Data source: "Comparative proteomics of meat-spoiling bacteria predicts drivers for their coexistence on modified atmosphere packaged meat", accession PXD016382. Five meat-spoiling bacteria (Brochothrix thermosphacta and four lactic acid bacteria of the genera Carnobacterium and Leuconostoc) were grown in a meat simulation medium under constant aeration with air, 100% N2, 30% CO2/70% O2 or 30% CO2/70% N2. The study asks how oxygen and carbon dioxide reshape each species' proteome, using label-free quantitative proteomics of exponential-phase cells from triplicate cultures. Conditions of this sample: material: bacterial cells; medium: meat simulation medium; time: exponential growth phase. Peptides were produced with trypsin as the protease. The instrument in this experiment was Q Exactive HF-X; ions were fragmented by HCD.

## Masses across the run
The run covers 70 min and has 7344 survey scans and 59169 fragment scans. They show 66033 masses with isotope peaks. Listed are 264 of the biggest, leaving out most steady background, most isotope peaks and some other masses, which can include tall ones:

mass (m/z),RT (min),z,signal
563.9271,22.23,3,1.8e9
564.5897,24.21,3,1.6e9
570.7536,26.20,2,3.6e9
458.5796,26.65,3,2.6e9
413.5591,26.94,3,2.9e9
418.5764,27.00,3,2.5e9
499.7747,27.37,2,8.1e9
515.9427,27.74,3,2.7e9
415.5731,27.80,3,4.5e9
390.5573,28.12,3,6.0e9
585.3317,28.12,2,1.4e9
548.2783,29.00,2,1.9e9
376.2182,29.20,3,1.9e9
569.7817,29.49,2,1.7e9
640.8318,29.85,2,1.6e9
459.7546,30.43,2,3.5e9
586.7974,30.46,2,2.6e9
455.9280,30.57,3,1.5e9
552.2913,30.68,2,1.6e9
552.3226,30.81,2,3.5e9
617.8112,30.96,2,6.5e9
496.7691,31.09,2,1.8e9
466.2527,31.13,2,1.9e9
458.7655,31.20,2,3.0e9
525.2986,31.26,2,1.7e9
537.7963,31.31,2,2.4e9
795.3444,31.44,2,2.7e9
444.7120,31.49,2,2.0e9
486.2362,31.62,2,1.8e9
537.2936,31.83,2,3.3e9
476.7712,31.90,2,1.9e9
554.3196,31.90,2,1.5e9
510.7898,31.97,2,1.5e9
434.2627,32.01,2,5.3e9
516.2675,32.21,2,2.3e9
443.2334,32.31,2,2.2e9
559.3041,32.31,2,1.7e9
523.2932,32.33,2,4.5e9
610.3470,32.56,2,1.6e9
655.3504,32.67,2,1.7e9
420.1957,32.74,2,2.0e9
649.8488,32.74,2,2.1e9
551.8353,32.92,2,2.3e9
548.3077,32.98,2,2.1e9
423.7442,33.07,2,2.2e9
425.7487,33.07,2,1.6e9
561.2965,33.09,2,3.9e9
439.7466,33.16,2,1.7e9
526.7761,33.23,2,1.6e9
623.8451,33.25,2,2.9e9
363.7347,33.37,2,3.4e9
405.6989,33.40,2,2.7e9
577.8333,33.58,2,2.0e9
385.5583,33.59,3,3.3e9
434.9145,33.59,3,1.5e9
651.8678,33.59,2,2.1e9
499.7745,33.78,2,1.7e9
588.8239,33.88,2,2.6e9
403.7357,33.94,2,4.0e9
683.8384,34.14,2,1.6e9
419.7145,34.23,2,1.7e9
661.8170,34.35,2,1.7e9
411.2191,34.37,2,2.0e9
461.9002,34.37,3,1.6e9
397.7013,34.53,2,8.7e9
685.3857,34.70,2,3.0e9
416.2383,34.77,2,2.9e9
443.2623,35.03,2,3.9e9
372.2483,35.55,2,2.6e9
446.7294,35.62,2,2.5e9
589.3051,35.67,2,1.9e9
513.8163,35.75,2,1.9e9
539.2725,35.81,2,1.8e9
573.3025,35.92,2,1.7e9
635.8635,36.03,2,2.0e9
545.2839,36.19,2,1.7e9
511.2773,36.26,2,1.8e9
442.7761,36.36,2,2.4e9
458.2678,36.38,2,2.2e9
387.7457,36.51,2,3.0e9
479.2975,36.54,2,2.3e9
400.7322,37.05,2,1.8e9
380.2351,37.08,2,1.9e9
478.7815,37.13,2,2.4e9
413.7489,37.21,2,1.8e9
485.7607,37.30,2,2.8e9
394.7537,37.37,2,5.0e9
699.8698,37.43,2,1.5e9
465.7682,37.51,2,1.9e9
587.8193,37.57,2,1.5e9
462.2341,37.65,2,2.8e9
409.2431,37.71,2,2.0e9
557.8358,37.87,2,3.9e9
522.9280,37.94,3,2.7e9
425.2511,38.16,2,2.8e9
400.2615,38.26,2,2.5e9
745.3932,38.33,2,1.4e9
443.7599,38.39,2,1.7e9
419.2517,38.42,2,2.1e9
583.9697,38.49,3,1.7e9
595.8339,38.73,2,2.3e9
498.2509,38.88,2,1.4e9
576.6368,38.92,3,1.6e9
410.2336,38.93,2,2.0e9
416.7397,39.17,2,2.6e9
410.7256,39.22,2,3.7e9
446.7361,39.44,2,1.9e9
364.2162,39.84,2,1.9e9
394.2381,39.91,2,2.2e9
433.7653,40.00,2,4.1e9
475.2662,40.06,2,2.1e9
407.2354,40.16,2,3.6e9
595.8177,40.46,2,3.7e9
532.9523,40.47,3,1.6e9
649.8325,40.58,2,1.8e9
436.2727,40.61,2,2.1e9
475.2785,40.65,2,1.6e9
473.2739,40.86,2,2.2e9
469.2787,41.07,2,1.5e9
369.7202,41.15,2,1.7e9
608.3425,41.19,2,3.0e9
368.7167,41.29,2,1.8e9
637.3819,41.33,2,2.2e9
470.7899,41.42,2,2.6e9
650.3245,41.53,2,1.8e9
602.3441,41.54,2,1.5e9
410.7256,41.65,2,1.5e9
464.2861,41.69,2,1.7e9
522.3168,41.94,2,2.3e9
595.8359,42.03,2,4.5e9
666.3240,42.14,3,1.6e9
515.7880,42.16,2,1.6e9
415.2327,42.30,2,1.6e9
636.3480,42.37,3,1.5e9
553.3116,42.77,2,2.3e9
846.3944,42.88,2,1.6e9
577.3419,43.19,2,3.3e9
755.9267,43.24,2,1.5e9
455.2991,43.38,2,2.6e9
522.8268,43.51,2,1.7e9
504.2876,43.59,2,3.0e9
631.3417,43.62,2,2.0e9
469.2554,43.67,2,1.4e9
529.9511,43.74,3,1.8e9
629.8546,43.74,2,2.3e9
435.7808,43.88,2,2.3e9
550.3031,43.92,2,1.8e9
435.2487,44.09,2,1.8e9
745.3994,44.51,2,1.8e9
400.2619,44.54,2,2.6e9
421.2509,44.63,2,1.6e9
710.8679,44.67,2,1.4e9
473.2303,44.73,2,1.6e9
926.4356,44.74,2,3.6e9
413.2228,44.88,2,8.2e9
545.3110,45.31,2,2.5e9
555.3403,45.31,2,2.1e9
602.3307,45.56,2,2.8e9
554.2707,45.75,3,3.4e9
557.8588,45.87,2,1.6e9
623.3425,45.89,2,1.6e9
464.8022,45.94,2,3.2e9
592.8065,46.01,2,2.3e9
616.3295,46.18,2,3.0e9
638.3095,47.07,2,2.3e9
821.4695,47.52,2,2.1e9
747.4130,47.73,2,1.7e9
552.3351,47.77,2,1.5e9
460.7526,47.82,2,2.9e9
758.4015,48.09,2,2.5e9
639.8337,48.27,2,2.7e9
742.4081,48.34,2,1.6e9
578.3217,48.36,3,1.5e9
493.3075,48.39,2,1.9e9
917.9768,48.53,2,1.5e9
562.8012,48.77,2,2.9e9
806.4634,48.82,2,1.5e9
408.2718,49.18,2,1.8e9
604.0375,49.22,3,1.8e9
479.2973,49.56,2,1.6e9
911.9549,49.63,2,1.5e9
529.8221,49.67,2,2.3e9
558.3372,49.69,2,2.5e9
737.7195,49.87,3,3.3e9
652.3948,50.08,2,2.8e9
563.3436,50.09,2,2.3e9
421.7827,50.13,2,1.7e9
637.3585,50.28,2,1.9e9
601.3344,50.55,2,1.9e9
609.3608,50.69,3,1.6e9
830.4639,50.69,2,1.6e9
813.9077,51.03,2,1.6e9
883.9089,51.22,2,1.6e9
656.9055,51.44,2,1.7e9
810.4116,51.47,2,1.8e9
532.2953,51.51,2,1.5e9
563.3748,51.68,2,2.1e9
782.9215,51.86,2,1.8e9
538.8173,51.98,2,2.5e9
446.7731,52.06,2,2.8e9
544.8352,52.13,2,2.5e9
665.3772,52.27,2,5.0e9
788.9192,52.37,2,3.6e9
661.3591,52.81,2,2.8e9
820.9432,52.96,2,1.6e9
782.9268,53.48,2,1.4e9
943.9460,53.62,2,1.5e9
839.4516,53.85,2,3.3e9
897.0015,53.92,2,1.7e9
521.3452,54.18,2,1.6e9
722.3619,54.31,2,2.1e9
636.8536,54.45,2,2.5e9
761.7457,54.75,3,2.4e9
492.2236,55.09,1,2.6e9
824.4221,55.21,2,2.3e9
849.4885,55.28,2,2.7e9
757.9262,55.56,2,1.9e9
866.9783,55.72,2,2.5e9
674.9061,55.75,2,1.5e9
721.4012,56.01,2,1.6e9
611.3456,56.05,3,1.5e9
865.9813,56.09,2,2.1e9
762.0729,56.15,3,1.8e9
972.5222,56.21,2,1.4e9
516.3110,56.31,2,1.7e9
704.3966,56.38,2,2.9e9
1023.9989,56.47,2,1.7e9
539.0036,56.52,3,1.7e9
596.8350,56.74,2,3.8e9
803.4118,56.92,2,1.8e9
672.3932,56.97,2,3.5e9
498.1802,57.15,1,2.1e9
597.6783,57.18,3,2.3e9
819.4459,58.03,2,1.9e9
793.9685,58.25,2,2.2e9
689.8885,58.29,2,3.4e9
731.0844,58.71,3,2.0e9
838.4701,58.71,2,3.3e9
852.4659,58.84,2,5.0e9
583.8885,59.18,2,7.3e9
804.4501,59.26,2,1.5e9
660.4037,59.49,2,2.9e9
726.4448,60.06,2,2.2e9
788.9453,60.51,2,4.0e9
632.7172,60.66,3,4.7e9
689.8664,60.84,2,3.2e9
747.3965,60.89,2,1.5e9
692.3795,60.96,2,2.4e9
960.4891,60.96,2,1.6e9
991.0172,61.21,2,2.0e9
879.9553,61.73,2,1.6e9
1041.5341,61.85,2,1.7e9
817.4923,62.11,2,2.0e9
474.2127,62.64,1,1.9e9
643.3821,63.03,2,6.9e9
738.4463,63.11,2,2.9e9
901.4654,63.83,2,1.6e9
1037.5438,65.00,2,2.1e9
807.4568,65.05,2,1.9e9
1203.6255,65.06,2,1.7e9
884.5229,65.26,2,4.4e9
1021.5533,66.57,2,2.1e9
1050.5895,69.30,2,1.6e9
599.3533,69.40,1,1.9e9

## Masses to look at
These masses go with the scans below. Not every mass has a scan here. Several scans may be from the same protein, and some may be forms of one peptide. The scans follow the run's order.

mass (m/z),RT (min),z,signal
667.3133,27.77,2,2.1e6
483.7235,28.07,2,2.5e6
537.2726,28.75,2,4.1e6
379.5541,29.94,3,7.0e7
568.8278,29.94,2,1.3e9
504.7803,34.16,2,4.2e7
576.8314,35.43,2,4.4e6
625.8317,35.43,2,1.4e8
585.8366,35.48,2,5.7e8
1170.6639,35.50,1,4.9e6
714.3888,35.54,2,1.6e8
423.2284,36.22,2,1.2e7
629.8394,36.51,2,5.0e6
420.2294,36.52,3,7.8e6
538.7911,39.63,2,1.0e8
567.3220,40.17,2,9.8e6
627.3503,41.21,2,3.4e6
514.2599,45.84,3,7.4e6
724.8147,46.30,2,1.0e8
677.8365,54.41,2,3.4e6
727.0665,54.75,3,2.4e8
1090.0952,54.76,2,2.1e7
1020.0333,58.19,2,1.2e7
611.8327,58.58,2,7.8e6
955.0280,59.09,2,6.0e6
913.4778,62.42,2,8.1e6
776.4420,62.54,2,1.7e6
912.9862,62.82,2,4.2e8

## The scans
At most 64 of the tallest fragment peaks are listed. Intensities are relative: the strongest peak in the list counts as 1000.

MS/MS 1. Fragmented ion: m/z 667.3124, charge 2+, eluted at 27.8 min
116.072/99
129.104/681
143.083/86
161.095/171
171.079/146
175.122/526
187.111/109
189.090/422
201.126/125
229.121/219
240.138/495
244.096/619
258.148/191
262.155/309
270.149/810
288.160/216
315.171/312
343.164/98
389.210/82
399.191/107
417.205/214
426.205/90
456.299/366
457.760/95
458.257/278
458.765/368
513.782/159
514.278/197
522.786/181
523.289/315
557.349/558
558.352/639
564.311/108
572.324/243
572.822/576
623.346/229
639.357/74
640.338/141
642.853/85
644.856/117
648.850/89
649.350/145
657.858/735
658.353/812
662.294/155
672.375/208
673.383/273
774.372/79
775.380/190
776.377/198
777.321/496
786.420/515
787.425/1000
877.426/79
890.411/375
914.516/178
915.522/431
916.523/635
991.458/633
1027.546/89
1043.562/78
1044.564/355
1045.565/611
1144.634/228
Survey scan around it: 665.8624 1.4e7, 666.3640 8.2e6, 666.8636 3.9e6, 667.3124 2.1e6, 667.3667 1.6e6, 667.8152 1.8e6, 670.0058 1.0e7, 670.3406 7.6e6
Call: AGDVTIDNNGDSR
P(correct): 99%
Peak identities:
991.458  y9
244.096  b3
175.122  y1
777.321  y7
890.411  y8
315.171  a4
262.155  y2
662.294  y6
343.164  b4
426.205  b5-H2O

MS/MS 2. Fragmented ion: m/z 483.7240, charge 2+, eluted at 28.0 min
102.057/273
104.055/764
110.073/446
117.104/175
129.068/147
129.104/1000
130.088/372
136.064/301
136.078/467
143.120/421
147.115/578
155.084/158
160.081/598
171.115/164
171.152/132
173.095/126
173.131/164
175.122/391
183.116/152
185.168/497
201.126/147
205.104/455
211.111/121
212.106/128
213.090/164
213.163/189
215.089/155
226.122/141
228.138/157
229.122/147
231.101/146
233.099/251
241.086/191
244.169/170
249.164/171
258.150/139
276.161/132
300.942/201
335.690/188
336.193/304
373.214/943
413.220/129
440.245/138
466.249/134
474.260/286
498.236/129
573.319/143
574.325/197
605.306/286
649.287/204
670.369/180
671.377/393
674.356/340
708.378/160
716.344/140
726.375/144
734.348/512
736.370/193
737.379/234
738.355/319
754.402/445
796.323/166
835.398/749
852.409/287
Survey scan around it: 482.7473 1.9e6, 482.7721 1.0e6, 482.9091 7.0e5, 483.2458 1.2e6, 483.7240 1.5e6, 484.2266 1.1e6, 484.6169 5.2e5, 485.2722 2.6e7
Call: MTEMTPEK
P(correct): 99%
Peak identities:
129.104  y1-H2O
373.214  y3
104.055  imm M
835.398  y7
147.115  y1
734.348  y6
205.104  a2
130.088  y1-NH3
605.306  y5
474.260  y4
102.057  imm E
233.099  b2
215.089  b2-H2O
229.122  y4-NH3 2+
716.344  y6-H2O
258.150  y2-H2O
276.161  y2

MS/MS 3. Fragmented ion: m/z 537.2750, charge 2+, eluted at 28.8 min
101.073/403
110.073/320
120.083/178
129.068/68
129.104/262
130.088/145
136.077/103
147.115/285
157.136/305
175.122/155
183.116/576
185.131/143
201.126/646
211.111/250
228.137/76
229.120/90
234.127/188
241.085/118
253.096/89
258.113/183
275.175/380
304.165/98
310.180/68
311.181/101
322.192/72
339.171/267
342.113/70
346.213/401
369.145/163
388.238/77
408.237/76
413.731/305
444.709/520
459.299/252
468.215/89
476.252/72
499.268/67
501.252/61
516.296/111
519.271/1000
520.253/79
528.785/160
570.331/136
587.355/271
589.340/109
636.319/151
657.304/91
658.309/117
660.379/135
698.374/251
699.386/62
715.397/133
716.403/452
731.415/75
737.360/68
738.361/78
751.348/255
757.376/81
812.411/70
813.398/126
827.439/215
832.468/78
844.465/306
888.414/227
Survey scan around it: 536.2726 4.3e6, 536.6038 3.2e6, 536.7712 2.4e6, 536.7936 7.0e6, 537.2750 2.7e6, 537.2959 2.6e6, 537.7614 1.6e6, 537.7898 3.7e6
Call: ALHDAQFRD with an M+1 precursor
P(correct): 65%
Other possibilities: something unlisted (35%)
Peak identities:
444.709  y7 2+
101.073  imm Q
110.073  imm H
157.136  a2
751.348  y6
888.414  y7
120.083  imm F
636.319  b6
185.131  b2
322.192  b3
501.252  y8 2+

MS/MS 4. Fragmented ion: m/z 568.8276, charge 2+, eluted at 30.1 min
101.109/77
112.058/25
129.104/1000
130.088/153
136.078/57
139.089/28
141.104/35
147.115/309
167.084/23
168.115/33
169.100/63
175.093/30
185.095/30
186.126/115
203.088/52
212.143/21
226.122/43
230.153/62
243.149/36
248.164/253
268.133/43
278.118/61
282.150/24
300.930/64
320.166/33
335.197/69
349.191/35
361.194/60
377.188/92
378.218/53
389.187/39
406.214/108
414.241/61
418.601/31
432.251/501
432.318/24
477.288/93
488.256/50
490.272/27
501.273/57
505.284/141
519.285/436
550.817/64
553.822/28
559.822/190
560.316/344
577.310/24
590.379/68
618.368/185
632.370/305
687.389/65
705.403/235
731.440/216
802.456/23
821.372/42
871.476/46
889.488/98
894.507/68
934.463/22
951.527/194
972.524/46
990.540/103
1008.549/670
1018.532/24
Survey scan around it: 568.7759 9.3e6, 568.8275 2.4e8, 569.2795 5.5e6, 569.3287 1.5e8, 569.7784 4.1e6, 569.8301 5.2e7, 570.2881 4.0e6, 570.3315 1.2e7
Call: KGGYVISPSTK
P(correct): 99%
Peak identities:
129.104  y1-H2O
1008.549  y10
432.251  y4
519.285  y5
560.316  p-NH3 2+
147.115  y1
632.370  y6
248.164  y2
705.403  b7
731.440  y7
951.527  y9
559.822  p-H2O 2+
618.368  b6
130.088  y1-NH3
505.284  b5
186.126  b2
406.214  b4
990.540  b10
889.488  b9
477.288  a5
377.188  GGYV internal
101.109  a1
335.197  y3
894.507  y8
687.389  b7-H2O
169.100  b2-NH3
230.153  y2-H2O
414.241  y4-H2O
278.118  GGY internal
501.273  y5-H2O
136.078  imm Y
378.218  a4
488.256  b5-NH3
871.476  b9-H2O
972.524  b10-H2O
226.122  b3-NH3
389.187  b4-NH3
243.149  b3
168.115  b2-H2O
320.166  GYV internal
185.095  SP internal
802.456  b8
167.084  SP-H2O internal

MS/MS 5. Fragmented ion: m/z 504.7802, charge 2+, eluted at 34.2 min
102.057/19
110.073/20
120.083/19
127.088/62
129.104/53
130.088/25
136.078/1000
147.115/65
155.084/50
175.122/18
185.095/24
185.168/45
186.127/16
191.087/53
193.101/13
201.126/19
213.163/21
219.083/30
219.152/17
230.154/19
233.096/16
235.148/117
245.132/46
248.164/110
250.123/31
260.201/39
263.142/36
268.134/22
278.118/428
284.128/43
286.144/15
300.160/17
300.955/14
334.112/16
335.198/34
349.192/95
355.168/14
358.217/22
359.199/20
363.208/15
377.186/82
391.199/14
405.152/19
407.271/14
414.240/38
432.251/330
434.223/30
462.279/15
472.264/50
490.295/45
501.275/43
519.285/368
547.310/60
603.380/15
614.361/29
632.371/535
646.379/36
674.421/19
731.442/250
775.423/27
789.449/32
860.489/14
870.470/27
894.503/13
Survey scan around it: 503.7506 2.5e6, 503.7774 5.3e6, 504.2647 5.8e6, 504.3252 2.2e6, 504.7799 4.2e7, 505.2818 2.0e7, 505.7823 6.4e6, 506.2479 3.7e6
Compared with scan 4, this peptide measures about 128.09 Da lighter. The peaks in common include scan 4's y1, y2, y3, y4, y5, y6, y7 and y8. Shifted by that mass: scan 4's b4 to 278.118 (b3 here), b5 to 377.186 (b4 here).
Call: GGYVISPSTK
P(correct): 99%
Peak identities:
136.078  imm Y
632.371  y6
278.118  b3
519.285  y5
432.251  y4
731.442  y7
235.148  YV-CO internal
248.164  y2
349.192  a4
377.186  b4
147.115  y1
129.104  y1-H2O
472.264  b5-H2O
185.168  VI-CO internal
501.275  y5-H2O
414.240  y4-H2O
263.142  YV internal
335.198  y3
250.123  a3
614.361  y6-H2O
130.088  y1-NH3
185.095  SP internal
268.134  PST-H2O internal
213.163  VI internal
201.126  IS internal
230.154  y2-H2O
286.144  PST internal
894.503  y8
Another precursor seems to contribute: M[+15.9949]ADAIIETK [z=2] - b2 219.083, b3 334.112, b4 405.152, y4 490.295, y5 603.380, y6 674.421, y7 789.449, y8 860.489

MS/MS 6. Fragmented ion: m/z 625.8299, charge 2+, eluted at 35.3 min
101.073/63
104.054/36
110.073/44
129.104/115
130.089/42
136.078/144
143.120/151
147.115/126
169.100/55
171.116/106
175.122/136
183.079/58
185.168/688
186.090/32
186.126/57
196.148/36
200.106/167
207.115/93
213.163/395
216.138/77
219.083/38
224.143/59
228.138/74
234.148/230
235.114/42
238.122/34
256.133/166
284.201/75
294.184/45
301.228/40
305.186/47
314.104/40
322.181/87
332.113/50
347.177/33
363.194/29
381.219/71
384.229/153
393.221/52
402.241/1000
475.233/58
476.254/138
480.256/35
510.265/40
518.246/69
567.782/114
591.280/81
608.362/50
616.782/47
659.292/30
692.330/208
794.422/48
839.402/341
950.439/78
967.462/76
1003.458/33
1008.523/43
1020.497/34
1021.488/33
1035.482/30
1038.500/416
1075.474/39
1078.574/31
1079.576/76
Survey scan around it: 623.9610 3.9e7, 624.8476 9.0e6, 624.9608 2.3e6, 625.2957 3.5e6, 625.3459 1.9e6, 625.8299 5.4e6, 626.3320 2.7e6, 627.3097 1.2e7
Call: VIAQFTDGNASK
P(correct): 99%
Peak identities:
185.168  a2
1038.500  y10
213.163  b2
839.402  y8
234.148  y2
692.330  y7
200.106  AQ internal
476.254  y5
147.115  y1
129.104  y1-H2O
567.782  y11-NH3 2+
591.280  y6
950.439  y9-NH3
216.138  y2-H2O
967.462  y9
284.201  b3
101.073  imm Q
475.233  y9-H2O 2+
305.186  y3
130.089  y1-NH3
1020.497  y10-H2O
347.177  AQF internal
186.090  NA internal

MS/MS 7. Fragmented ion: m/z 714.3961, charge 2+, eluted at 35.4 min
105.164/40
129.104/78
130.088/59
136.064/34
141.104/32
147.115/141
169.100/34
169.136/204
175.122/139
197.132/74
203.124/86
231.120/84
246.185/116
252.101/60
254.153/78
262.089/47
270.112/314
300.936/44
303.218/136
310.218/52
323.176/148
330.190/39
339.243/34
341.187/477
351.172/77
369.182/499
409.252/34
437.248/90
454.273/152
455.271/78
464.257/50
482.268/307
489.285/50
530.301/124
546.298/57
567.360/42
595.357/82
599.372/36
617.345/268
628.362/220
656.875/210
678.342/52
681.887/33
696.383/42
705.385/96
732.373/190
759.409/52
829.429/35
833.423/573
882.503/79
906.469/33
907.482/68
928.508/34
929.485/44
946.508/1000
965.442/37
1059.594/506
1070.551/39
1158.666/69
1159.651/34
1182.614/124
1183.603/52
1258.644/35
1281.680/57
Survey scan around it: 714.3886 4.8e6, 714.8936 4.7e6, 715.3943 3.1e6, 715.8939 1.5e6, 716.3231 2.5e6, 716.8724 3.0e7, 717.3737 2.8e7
Call: MVVIRPADGNEVK
P(correct): 85%
Other possibilities: something unlisted (15%)
Peak identities:
147.115  y1
1182.614  b11
246.185  y2
705.385  p-H2O 2+
203.124  a2
231.120  b2
882.503  b8
129.104  y1-H2O
130.088  y1-NH3
1281.680  b12
546.298  y5
330.190  b3

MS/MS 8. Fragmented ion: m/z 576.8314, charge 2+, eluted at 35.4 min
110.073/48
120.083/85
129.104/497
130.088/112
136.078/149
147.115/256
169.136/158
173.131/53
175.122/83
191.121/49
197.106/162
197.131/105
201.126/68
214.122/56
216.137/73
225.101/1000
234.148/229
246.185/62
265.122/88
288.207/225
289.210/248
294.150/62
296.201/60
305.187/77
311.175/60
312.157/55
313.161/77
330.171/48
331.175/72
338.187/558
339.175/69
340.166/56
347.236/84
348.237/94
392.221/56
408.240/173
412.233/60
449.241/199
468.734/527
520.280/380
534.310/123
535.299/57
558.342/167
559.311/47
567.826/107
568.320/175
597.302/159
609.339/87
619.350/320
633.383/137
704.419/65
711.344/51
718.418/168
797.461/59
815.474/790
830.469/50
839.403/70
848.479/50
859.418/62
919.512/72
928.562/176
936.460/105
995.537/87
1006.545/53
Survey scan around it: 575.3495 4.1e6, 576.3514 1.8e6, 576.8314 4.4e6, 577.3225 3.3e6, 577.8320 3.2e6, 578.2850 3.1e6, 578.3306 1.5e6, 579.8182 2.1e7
Call: none found

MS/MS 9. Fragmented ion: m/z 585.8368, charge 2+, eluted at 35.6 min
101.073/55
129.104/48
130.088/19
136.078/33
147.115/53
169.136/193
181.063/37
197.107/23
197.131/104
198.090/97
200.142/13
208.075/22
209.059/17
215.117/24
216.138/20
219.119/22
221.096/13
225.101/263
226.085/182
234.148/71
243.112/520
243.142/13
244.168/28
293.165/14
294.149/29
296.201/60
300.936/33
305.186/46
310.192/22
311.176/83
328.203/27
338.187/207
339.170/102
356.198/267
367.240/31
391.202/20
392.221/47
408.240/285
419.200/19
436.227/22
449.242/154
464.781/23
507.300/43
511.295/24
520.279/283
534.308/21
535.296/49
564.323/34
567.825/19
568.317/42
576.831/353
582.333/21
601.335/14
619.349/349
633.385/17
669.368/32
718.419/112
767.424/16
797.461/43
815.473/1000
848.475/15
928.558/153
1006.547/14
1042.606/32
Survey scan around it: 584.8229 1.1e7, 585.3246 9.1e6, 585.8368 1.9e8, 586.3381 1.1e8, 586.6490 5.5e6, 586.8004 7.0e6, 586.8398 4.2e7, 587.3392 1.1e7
Call: QNLPVVAGSASK
P(correct): 99%
Peak identities:
815.473  y9
243.112  b2
576.831  p-H2O 2+
619.349  y7
408.240  y9 2+
520.279  y6
356.198  b3
225.101  b2-H2O
338.187  b3-H2O
169.136  PV-CO internal
226.085  b2-NH3
449.242  y5
928.558  y10
718.419  y8
197.131  PV internal
339.170  b3-NH3
234.148  y2
296.201  PVV internal
101.073  a1
147.115  y1
535.296  b5-NH3
129.104  y1-H2O
392.221  y4
305.186  y3
797.461  y9-H2O
1042.606  y11
367.240  PVVA internal
328.203  a3
215.117  a2
511.295  PVVAGS internal
464.781  y10 2+
436.227  b4-NH3
534.308  b5-H2O
216.138  y2-H2O
130.088  y1-NH3
633.385  b6-H2O
848.475  b9-H2O
1006.547  b11-H2O
601.335  y7-H2O

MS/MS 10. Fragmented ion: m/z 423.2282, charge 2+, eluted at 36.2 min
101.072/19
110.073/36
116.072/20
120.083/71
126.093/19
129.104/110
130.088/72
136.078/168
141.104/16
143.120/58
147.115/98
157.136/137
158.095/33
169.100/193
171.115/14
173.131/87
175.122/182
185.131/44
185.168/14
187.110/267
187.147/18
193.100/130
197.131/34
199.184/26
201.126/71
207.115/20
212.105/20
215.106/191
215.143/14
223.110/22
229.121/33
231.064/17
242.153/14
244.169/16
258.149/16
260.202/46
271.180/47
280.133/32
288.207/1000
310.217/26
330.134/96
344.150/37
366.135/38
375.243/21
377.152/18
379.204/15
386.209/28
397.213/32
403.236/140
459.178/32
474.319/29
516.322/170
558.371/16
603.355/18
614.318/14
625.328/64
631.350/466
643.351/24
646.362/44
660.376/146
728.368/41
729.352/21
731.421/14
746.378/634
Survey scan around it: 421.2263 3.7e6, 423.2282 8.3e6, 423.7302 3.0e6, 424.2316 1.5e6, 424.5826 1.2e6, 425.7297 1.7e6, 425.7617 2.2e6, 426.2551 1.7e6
Call: VDDIDIR
P(correct): 99%
Peak identities:
288.207  y2
746.378  y6
631.350  y5
187.110  a2
215.106  b2
175.122  y1
516.322  y4
403.236  y3
330.134  b3
201.126  DI-CO internal
271.180  y2-NH3
728.368  y6-H2O
344.150  DDI internal
158.095  y1-NH3
229.121  DI internal
459.178  DDID internal
386.209  y3-NH3
729.352  y6-NH3
231.064  DD internal
614.318  y5-NH3
Another precursor seems to contribute: ALGEVISR [z=2] - b2 185.131, b3 242.153, y3 375.243, y5 603.355, y6 660.376

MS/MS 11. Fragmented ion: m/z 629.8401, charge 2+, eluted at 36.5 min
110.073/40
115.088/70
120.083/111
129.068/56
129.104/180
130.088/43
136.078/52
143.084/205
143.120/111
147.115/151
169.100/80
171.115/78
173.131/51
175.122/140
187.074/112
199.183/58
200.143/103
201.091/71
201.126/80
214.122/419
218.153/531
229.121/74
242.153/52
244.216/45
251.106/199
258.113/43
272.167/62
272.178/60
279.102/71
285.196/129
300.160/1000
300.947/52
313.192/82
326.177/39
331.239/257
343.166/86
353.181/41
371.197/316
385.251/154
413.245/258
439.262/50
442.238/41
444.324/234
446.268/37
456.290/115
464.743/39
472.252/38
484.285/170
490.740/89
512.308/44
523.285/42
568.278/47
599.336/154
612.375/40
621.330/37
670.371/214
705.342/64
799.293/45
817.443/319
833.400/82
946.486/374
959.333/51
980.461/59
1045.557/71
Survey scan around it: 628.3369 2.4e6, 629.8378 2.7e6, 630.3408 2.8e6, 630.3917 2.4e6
Call: AAAVEFASSHIR
P(correct): 99%
Peak identities:
300.160  AVE internal
214.122  b3
946.486  y8
817.443  y7
371.197  AAVE internal
670.371  y6
143.084  b2
599.336  y5
175.122  y1
285.196  a4
120.083  imm F
313.192  b4
1045.557  y9
115.088  a2
242.153  AAV internal
523.285  y9 2+
442.238  b5
110.073  imm H
464.743  y8-H2O 2+
621.330  p-NH3 2+

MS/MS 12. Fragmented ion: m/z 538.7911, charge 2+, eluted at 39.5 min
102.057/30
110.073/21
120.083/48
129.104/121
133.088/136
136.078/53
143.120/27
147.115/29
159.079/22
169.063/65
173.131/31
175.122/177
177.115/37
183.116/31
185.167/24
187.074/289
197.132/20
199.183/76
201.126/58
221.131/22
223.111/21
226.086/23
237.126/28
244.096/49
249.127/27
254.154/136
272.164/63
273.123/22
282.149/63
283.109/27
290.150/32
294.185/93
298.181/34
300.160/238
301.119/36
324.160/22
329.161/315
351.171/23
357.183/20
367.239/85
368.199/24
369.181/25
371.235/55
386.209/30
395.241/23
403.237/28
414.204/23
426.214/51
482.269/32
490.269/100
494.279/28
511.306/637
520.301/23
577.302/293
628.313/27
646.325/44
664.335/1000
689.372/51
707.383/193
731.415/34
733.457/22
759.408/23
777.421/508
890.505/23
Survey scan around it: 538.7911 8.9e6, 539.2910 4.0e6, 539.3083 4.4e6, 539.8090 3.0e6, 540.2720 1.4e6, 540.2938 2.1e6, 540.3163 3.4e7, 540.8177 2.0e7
Call: EGIISSSIDR
P(correct): 99%
Peak identities:
664.335  y6
777.421  y7
577.302  y5
187.074  b2
300.160  b3
175.122  y1
490.269  y4
169.063  b2-H2O
272.164  a3
282.149  b3-H2O
201.126  IS internal
371.235  GIIS internal
646.325  y6-H2O
482.269  b5-H2O
290.150  y2
183.116  IS-H2O internal
173.131  IS-CO internal
102.057  a1
386.209  y3-NH3
403.237  y3
890.505  y8
759.408  y7-H2O
159.079  a2
273.123  y2-NH3
324.160  y6-NH3 2+

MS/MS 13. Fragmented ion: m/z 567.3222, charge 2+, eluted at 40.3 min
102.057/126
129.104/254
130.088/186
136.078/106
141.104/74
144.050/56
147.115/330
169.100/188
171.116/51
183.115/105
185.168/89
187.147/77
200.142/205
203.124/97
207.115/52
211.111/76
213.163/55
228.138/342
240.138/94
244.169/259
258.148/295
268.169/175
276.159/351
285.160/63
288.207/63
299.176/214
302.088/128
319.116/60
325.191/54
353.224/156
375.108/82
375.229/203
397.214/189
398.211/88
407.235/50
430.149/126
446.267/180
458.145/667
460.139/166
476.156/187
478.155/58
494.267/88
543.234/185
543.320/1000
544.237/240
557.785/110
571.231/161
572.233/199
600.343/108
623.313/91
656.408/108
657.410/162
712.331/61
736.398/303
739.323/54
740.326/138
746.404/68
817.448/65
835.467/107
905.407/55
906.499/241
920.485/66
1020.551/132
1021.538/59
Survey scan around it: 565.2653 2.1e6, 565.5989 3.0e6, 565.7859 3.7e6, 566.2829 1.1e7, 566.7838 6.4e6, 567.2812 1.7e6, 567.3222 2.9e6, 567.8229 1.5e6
Call: INAVIESYPK
P(correct): 99%
Peak identities:
228.138  b2
147.115  y1
736.398  y6
244.169  y2
129.104  y1-H2O
906.499  y8
299.176  b3
200.142  a2
130.088  y1-NH3
1020.551  y9
102.057  imm E
835.467  y7
136.078  imm Y
623.313  y5
494.267  y4
211.111  b2-NH3
285.160  NAV internal
407.235  y3

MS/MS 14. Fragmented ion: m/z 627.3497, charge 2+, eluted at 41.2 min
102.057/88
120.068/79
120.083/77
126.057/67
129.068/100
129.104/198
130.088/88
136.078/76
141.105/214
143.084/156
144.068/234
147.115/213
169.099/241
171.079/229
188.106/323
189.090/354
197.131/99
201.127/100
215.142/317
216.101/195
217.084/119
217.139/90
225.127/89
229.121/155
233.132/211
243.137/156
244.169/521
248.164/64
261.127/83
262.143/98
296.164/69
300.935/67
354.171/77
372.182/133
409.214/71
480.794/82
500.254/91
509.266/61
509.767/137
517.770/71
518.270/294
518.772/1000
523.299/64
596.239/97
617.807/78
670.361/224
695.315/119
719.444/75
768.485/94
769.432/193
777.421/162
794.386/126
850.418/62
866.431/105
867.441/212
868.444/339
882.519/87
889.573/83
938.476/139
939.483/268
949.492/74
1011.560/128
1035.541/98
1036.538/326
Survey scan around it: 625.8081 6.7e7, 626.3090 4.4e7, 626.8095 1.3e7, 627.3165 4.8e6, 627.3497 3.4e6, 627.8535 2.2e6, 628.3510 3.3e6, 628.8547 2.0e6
Call: unassigned

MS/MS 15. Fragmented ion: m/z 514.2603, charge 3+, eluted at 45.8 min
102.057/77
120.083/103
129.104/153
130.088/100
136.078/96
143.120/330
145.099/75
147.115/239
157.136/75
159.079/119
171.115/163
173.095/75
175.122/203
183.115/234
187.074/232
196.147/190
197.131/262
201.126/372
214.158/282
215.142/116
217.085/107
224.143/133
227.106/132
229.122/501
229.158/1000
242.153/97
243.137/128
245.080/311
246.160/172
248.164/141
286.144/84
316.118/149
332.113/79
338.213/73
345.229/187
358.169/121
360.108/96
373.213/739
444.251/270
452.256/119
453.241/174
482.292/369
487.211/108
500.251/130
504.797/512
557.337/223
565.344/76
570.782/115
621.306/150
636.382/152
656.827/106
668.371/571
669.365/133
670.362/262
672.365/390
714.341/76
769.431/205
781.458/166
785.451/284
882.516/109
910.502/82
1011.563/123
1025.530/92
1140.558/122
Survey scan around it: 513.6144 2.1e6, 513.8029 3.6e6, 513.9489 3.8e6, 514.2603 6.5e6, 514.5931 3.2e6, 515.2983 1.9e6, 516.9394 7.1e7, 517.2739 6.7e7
Call: LDATDDEIWHVAR
P(correct): 99%
Peak identities:
668.371  y5
229.122  b2
201.126  a2
482.292  y4
175.122  y1
345.229  y3
246.160  y2
781.458  y6
621.306  y10 2+
1140.558  y9
358.169  DEI internal
570.782  y9 2+
656.827  y11 2+
360.108  DDE internal
1025.530  y8
910.502  y7
332.113  TDD internal
102.057  imm E
714.341  y12 2+
Another precursor seems to contribute: VADEIEIVGIHDTK [z=3] - y1 147.115, b2 171.115, y2 248.164, b3 286.144, y4 500.251, y6 670.362, y7 769.431, y8 882.516, y9 1011.563

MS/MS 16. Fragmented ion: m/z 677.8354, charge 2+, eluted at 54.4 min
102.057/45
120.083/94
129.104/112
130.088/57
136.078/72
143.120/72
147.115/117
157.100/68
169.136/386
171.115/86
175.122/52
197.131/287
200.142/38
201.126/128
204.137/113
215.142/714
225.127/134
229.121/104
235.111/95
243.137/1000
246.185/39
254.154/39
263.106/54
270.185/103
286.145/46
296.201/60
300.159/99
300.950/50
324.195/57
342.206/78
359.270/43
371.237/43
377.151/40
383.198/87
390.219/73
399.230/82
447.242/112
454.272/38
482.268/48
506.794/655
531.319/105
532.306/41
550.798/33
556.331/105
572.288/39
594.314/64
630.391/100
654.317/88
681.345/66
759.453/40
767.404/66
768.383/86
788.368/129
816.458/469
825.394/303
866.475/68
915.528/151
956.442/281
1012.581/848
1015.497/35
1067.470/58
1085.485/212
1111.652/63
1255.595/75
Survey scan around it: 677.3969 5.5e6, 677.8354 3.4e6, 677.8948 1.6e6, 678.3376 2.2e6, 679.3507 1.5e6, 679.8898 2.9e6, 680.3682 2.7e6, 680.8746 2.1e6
Call: VGIEMGSSFGWGK
P(correct): 99%
Peak identities:
825.394  y8
956.442  y9
1085.485  y10
147.115  y1
204.137  y2
129.104  a2
447.242  y4
270.185  b3
300.159  GIE internal
120.083  imm F
768.383  y7
399.230  b4
1255.595  y12
390.219  y3
157.100  b2
681.345  y6
594.314  y5
1067.470  y10-H2O
130.088  y1-NH3
102.057  imm E
371.237  a4
Another precursor seems to contribute: EIVPVGEVGDLVK [z=2] - b2 243.137, y2 246.185, b3 342.206, y3 359.270, y5 531.319, y6 630.391, y8 816.458, y9 915.528, y10 1012.581, y11 1111.652

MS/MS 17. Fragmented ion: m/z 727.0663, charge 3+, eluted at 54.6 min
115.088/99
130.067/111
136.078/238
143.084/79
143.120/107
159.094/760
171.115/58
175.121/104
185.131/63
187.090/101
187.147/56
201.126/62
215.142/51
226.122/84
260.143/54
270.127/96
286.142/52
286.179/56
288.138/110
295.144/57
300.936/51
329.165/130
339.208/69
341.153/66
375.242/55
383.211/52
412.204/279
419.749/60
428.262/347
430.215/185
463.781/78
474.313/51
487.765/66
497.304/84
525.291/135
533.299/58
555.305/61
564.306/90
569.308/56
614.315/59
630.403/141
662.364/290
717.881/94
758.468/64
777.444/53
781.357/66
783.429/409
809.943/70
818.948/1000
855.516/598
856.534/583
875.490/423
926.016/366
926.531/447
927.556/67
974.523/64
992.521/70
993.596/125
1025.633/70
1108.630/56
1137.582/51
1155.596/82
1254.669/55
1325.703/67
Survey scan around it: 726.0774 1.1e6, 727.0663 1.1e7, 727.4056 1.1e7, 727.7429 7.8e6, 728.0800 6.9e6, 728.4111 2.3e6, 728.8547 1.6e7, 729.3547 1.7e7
Call: AAWTIALESQDHPTALVLSR
P(correct): 99%
Peak identities:
818.948  y15 2+
159.094  imm W
856.534  y8
875.490  y16 2+
783.429  y14 2+
926.016  y17 2+
662.364  y12 2+
412.204  b4-H2O
430.215  b4
525.291  b5-H2O
329.165  b3
993.596  y9
288.138  WT internal
175.121  y1
115.088  a2
270.127  WT-H2O internal
717.881  y13-H2O 2+
497.304  y9 2+
143.084  b2
809.943  y15-H2O 2+
185.131  IA internal
201.126  LS internal
187.147  TI-CO internal
1108.630  y10
286.179  TIA internal
375.242  y3
260.143  WT-CO internal
474.313  y4
215.142  TI internal
Another precursor seems to contribute: IGDIGHAIQSYVAPQGLSVVR [z=3] - b2 171.115, b3 286.142, y6 630.403, y7 758.468, y8 855.516, b11 1155.596, b12 1254.669, b13 1325.703

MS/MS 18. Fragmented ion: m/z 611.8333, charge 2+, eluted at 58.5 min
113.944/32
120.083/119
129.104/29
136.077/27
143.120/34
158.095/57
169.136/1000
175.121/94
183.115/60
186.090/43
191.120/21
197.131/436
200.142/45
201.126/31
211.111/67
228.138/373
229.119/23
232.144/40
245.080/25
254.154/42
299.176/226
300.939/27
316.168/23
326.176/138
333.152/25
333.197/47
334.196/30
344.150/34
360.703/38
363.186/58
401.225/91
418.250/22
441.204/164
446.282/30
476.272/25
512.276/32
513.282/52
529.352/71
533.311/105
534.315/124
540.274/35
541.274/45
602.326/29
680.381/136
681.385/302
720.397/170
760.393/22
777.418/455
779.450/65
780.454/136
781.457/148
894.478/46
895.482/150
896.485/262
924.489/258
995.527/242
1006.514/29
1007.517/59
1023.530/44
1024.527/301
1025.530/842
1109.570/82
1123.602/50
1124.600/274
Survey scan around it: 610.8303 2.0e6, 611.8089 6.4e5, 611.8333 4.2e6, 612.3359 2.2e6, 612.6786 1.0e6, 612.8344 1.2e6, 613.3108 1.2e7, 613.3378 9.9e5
Call: INAFGPFLGMR
P(correct): 99%
Peak identities:
777.418  y7
228.138  b2
924.489  y8
995.527  y9
299.176  b3
720.397  y6
120.083  imm F
175.121  y1
1109.570  y10
211.111  b2-NH3
363.186  y3
158.095  y1-NH3
200.142  a2
360.703  y6 2+
476.272  y4
760.393  y7-NH3

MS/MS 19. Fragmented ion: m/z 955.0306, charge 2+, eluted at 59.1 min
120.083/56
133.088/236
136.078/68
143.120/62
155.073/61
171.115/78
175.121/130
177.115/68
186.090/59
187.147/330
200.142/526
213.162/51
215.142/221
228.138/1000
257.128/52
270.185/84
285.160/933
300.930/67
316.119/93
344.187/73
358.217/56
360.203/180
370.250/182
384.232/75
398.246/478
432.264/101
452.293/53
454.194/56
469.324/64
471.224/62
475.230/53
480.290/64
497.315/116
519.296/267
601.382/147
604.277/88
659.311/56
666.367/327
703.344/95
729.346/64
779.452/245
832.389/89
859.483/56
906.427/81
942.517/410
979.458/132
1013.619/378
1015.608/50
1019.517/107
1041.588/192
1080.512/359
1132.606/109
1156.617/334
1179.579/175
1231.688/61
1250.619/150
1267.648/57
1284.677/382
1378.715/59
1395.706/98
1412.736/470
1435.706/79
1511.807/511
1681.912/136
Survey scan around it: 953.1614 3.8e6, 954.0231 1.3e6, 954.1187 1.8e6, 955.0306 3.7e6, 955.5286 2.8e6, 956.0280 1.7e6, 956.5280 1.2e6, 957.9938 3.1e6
Call: NIGIVQQDVYLFSGTVR
P(correct): 99%
Peak identities:
228.138  b2
285.160  b3
200.142  a2
1511.807  y13
398.246  b4
1412.736  y12
942.517  y8
1284.677  y11
1156.617  y10
666.367  y6
519.296  y5
779.452  y7
1041.588  y9
370.250  a4
1681.912  y15
175.121  y1
497.315  b5
432.264  y4
1395.706  y12-NH3
270.185  GIV internal
171.115  IG internal
136.078  imm Y
480.290  b5-NH3
471.224  VQQD internal
143.120  IG-CO internal
1267.648  y11-NH3
358.217  y3-NH3
120.083  imm F
257.128  QQ internal
213.162  IV internal

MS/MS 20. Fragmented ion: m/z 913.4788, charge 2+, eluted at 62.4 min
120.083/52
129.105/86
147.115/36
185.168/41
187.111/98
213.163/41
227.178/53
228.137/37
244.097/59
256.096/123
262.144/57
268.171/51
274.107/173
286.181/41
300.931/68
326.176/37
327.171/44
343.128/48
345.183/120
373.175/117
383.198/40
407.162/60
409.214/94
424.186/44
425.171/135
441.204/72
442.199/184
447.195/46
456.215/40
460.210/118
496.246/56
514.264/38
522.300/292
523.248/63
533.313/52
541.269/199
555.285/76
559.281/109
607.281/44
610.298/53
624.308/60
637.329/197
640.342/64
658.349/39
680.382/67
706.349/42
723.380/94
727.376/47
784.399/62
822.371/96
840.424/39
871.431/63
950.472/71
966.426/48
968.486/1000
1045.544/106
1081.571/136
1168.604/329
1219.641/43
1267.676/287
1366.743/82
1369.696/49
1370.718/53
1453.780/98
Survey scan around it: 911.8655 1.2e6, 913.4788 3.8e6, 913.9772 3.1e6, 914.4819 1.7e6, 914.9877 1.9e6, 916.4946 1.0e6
Call: GTDVSVVSIPSFN[+0.9840]LFDK
P(correct): 99%
Peak identities:
968.486  y8
1168.604  y10
522.300  y4
1267.676  y11
541.269  b6-H2O
637.329  y5
442.199  b5-H2O
274.107  b3
1081.571  y9
256.096  b3-H2O
345.183  a4
460.210  b5
373.175  b4
559.281  b6
1453.780  y13
187.111  VS internal
409.214  y3
129.105  y1-H2O
1366.743  y12
950.472  y8-H2O
640.342  b7-H2O
871.431  y7
784.399  y6
262.144  y2
120.083  imm F
268.171  VSV-H2O internal
727.376  b8-H2O
447.195  PSFN[+0.9840] internal
286.181  VSV internal
658.349  b7
147.115  y1

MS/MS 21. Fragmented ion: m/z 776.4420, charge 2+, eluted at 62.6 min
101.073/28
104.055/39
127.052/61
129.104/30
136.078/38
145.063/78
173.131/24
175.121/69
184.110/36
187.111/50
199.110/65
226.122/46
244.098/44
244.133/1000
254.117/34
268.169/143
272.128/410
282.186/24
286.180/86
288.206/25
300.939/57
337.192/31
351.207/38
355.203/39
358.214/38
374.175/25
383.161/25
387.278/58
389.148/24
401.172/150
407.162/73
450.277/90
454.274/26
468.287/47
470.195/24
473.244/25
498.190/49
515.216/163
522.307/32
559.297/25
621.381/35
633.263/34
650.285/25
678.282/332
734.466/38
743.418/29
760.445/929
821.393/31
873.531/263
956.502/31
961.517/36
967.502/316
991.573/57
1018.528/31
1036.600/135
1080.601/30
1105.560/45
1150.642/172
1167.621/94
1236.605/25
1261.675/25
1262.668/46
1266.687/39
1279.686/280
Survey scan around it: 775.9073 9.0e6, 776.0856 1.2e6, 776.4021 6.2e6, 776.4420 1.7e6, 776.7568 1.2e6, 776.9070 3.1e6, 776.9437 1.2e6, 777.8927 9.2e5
Call: VSVVSIPSFNLFDK
P(correct): 55%
Other possibilities: something unlisted (45%)
Peak identities:
244.133  y2-H2O
967.502  y8
268.169  b3-H2O
1167.621  y10
286.180  b3
187.111  b2
1266.687  y11
129.104  y1-H2O
454.274  b5-H2O
559.297  PSFNL internal

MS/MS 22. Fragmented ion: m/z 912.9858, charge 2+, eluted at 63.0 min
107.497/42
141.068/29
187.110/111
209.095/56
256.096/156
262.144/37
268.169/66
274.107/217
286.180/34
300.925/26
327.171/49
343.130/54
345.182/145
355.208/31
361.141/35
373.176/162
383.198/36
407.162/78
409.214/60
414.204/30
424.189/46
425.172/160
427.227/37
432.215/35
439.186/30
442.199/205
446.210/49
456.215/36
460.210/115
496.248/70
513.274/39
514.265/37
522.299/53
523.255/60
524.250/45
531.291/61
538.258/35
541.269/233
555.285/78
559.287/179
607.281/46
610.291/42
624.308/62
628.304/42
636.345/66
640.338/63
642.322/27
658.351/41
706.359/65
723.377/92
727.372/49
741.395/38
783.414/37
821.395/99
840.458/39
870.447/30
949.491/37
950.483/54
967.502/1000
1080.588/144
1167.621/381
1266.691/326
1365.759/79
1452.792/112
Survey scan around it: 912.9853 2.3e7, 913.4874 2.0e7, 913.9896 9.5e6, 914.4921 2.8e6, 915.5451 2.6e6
Compared with scan 20, this peptide measures about 0.99 Da lighter. Recurring here: that scan's b3, b4, b5, b7, y2, y3 and y4. Moved by the same mass: scan 20's y5 to 636.345, y6 to 783.414, y7 to 870.447, y8 to 967.502, y9 to 1080.588.
Call: GTDVSVVSIPSFNLFDK
P(correct): 99%
Peak identities:
967.502  y8
1167.621  y10
1266.691  y11
541.269  b6-H2O
274.107  b3
442.199  b5-H2O
373.176  b4
256.096  b3-H2O
345.182  a4
1080.588  y9
460.210  b5
1452.792  y13
187.110  VS internal
1365.759  y12
636.345  y5
268.169  VSV-H2O internal
640.338  b7-H2O
409.214  y3
950.483  y8-NH3
522.299  y4
727.372  b8-H2O
446.210  PSFN internal
658.351  b7
840.458  b9-H2O
949.491  y8-H2O
262.144  y2
783.414  y6
432.215  a5
286.180  VSV internal
870.447  y7
141.068  b2-H2O

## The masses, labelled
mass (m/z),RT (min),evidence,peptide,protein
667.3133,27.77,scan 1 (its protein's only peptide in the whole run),AGDVTIDNNGDSR,DUF871 domain-containing protein (A0A1D2LY42) (rests on one peptide)
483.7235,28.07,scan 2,MTEMTPEK,hydroxyethylthiazole kinase (A0A2X0RWJ1)
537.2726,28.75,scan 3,ALHDAQFRD with an M+1 precursor (uncertain),"ABC transporter ATP-binding protein (A0A1D2KUJ4), if the peptide is right"
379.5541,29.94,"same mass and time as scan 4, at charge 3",KGGYVISPSTK,tkt
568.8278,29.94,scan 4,KGGYVISPSTK,tkt
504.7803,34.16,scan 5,GGYVISPSTK,tkt
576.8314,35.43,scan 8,unassigned,-
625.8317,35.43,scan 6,VIAQFTDGNASK,Heme-degrading monooxygenase IsdG (A0A1D2LU95)
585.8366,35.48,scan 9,QNLPVVAGSASK,tkt
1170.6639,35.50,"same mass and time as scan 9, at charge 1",QNLPVVAGSASK,tkt
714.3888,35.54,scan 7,MVVIRPADGNEVK,tkt
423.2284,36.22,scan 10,VDDIDIR,ABC transporter ATP-binding protein (A0A1D2KUJ4)
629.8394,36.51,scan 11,AAAVEFASSHIR,NAD(P)-dependent oxidoreductase (A0A1D2LES7)
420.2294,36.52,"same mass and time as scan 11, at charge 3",AAAVEFASSHIR,NAD(P)-dependent oxidoreductase (A0A1D2LES7)
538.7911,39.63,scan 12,EGIISSSIDR,Heme-degrading monooxygenase IsdG (A0A1D2LU95)
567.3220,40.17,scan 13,INAVIESYPK,ABC transporter ATP-binding protein (A0A1D2KUJ4)
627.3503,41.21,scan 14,unassigned,-
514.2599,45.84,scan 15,LDATDDEIWHVAR,ABC transporter ATP-binding protein (A0A1D2KUJ4)
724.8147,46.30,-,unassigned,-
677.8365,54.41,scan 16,VGIEMGSSFGWGK,tkt
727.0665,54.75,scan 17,AAWTIALESQDHPTALVLSR,tkt
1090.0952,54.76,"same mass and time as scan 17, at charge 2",AAWTIALESQDHPTALVLSR,tkt
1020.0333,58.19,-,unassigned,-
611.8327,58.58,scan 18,INAFGPFLGMR,NAD(P)-dependent oxidoreductase (A0A1D2LES7)
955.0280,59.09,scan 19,NIGIVQQDVYLFSGTVR,ABC transporter ATP-binding protein (A0A1D2KUJ4)
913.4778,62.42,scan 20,GTDVSVVSIPSFN[+0.9840]LFDK,tkt
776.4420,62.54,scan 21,VSVVSIPSFNLFDK (uncertain),"tkt, if the peptide is right"
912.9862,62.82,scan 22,GTDVSVVSIPSFNLFDK,tkt

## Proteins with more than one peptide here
- Scans 4, 5, 7, 9, 16, 17, 20 and 22: 7 peptides of Transketolase (tkt, A0A1D2K664). These scans cover residues 487-531, 538-548, 576-592 and 610-622 of its 663 residues. Scan 21 may belong here too.
- Scans 6 and 12: 2 peptides of Heme-degrading monooxygenase IsdG (BTBSAS_40094, A0A1D2LU95). These scans cover residues 18-29 and 93-102 of its 112 residues.
- Scans 10, 13, 15 and 19: 4 peptides of ABC transporter ATP-binding protein (CNY62_00420, A0A1D2KUJ4). These scans cover residues 290-299, 392-398, 408-424 and 432-444 of its 571 residues. Scan 3 may belong here too.
- Scans 11 and 18: 2 peptides of NAD(P)-dependent oxidoreductase (CNY62_07880, A0A1D2LES7). These scans cover residues 108-118 and 162-173 of its 244 residues.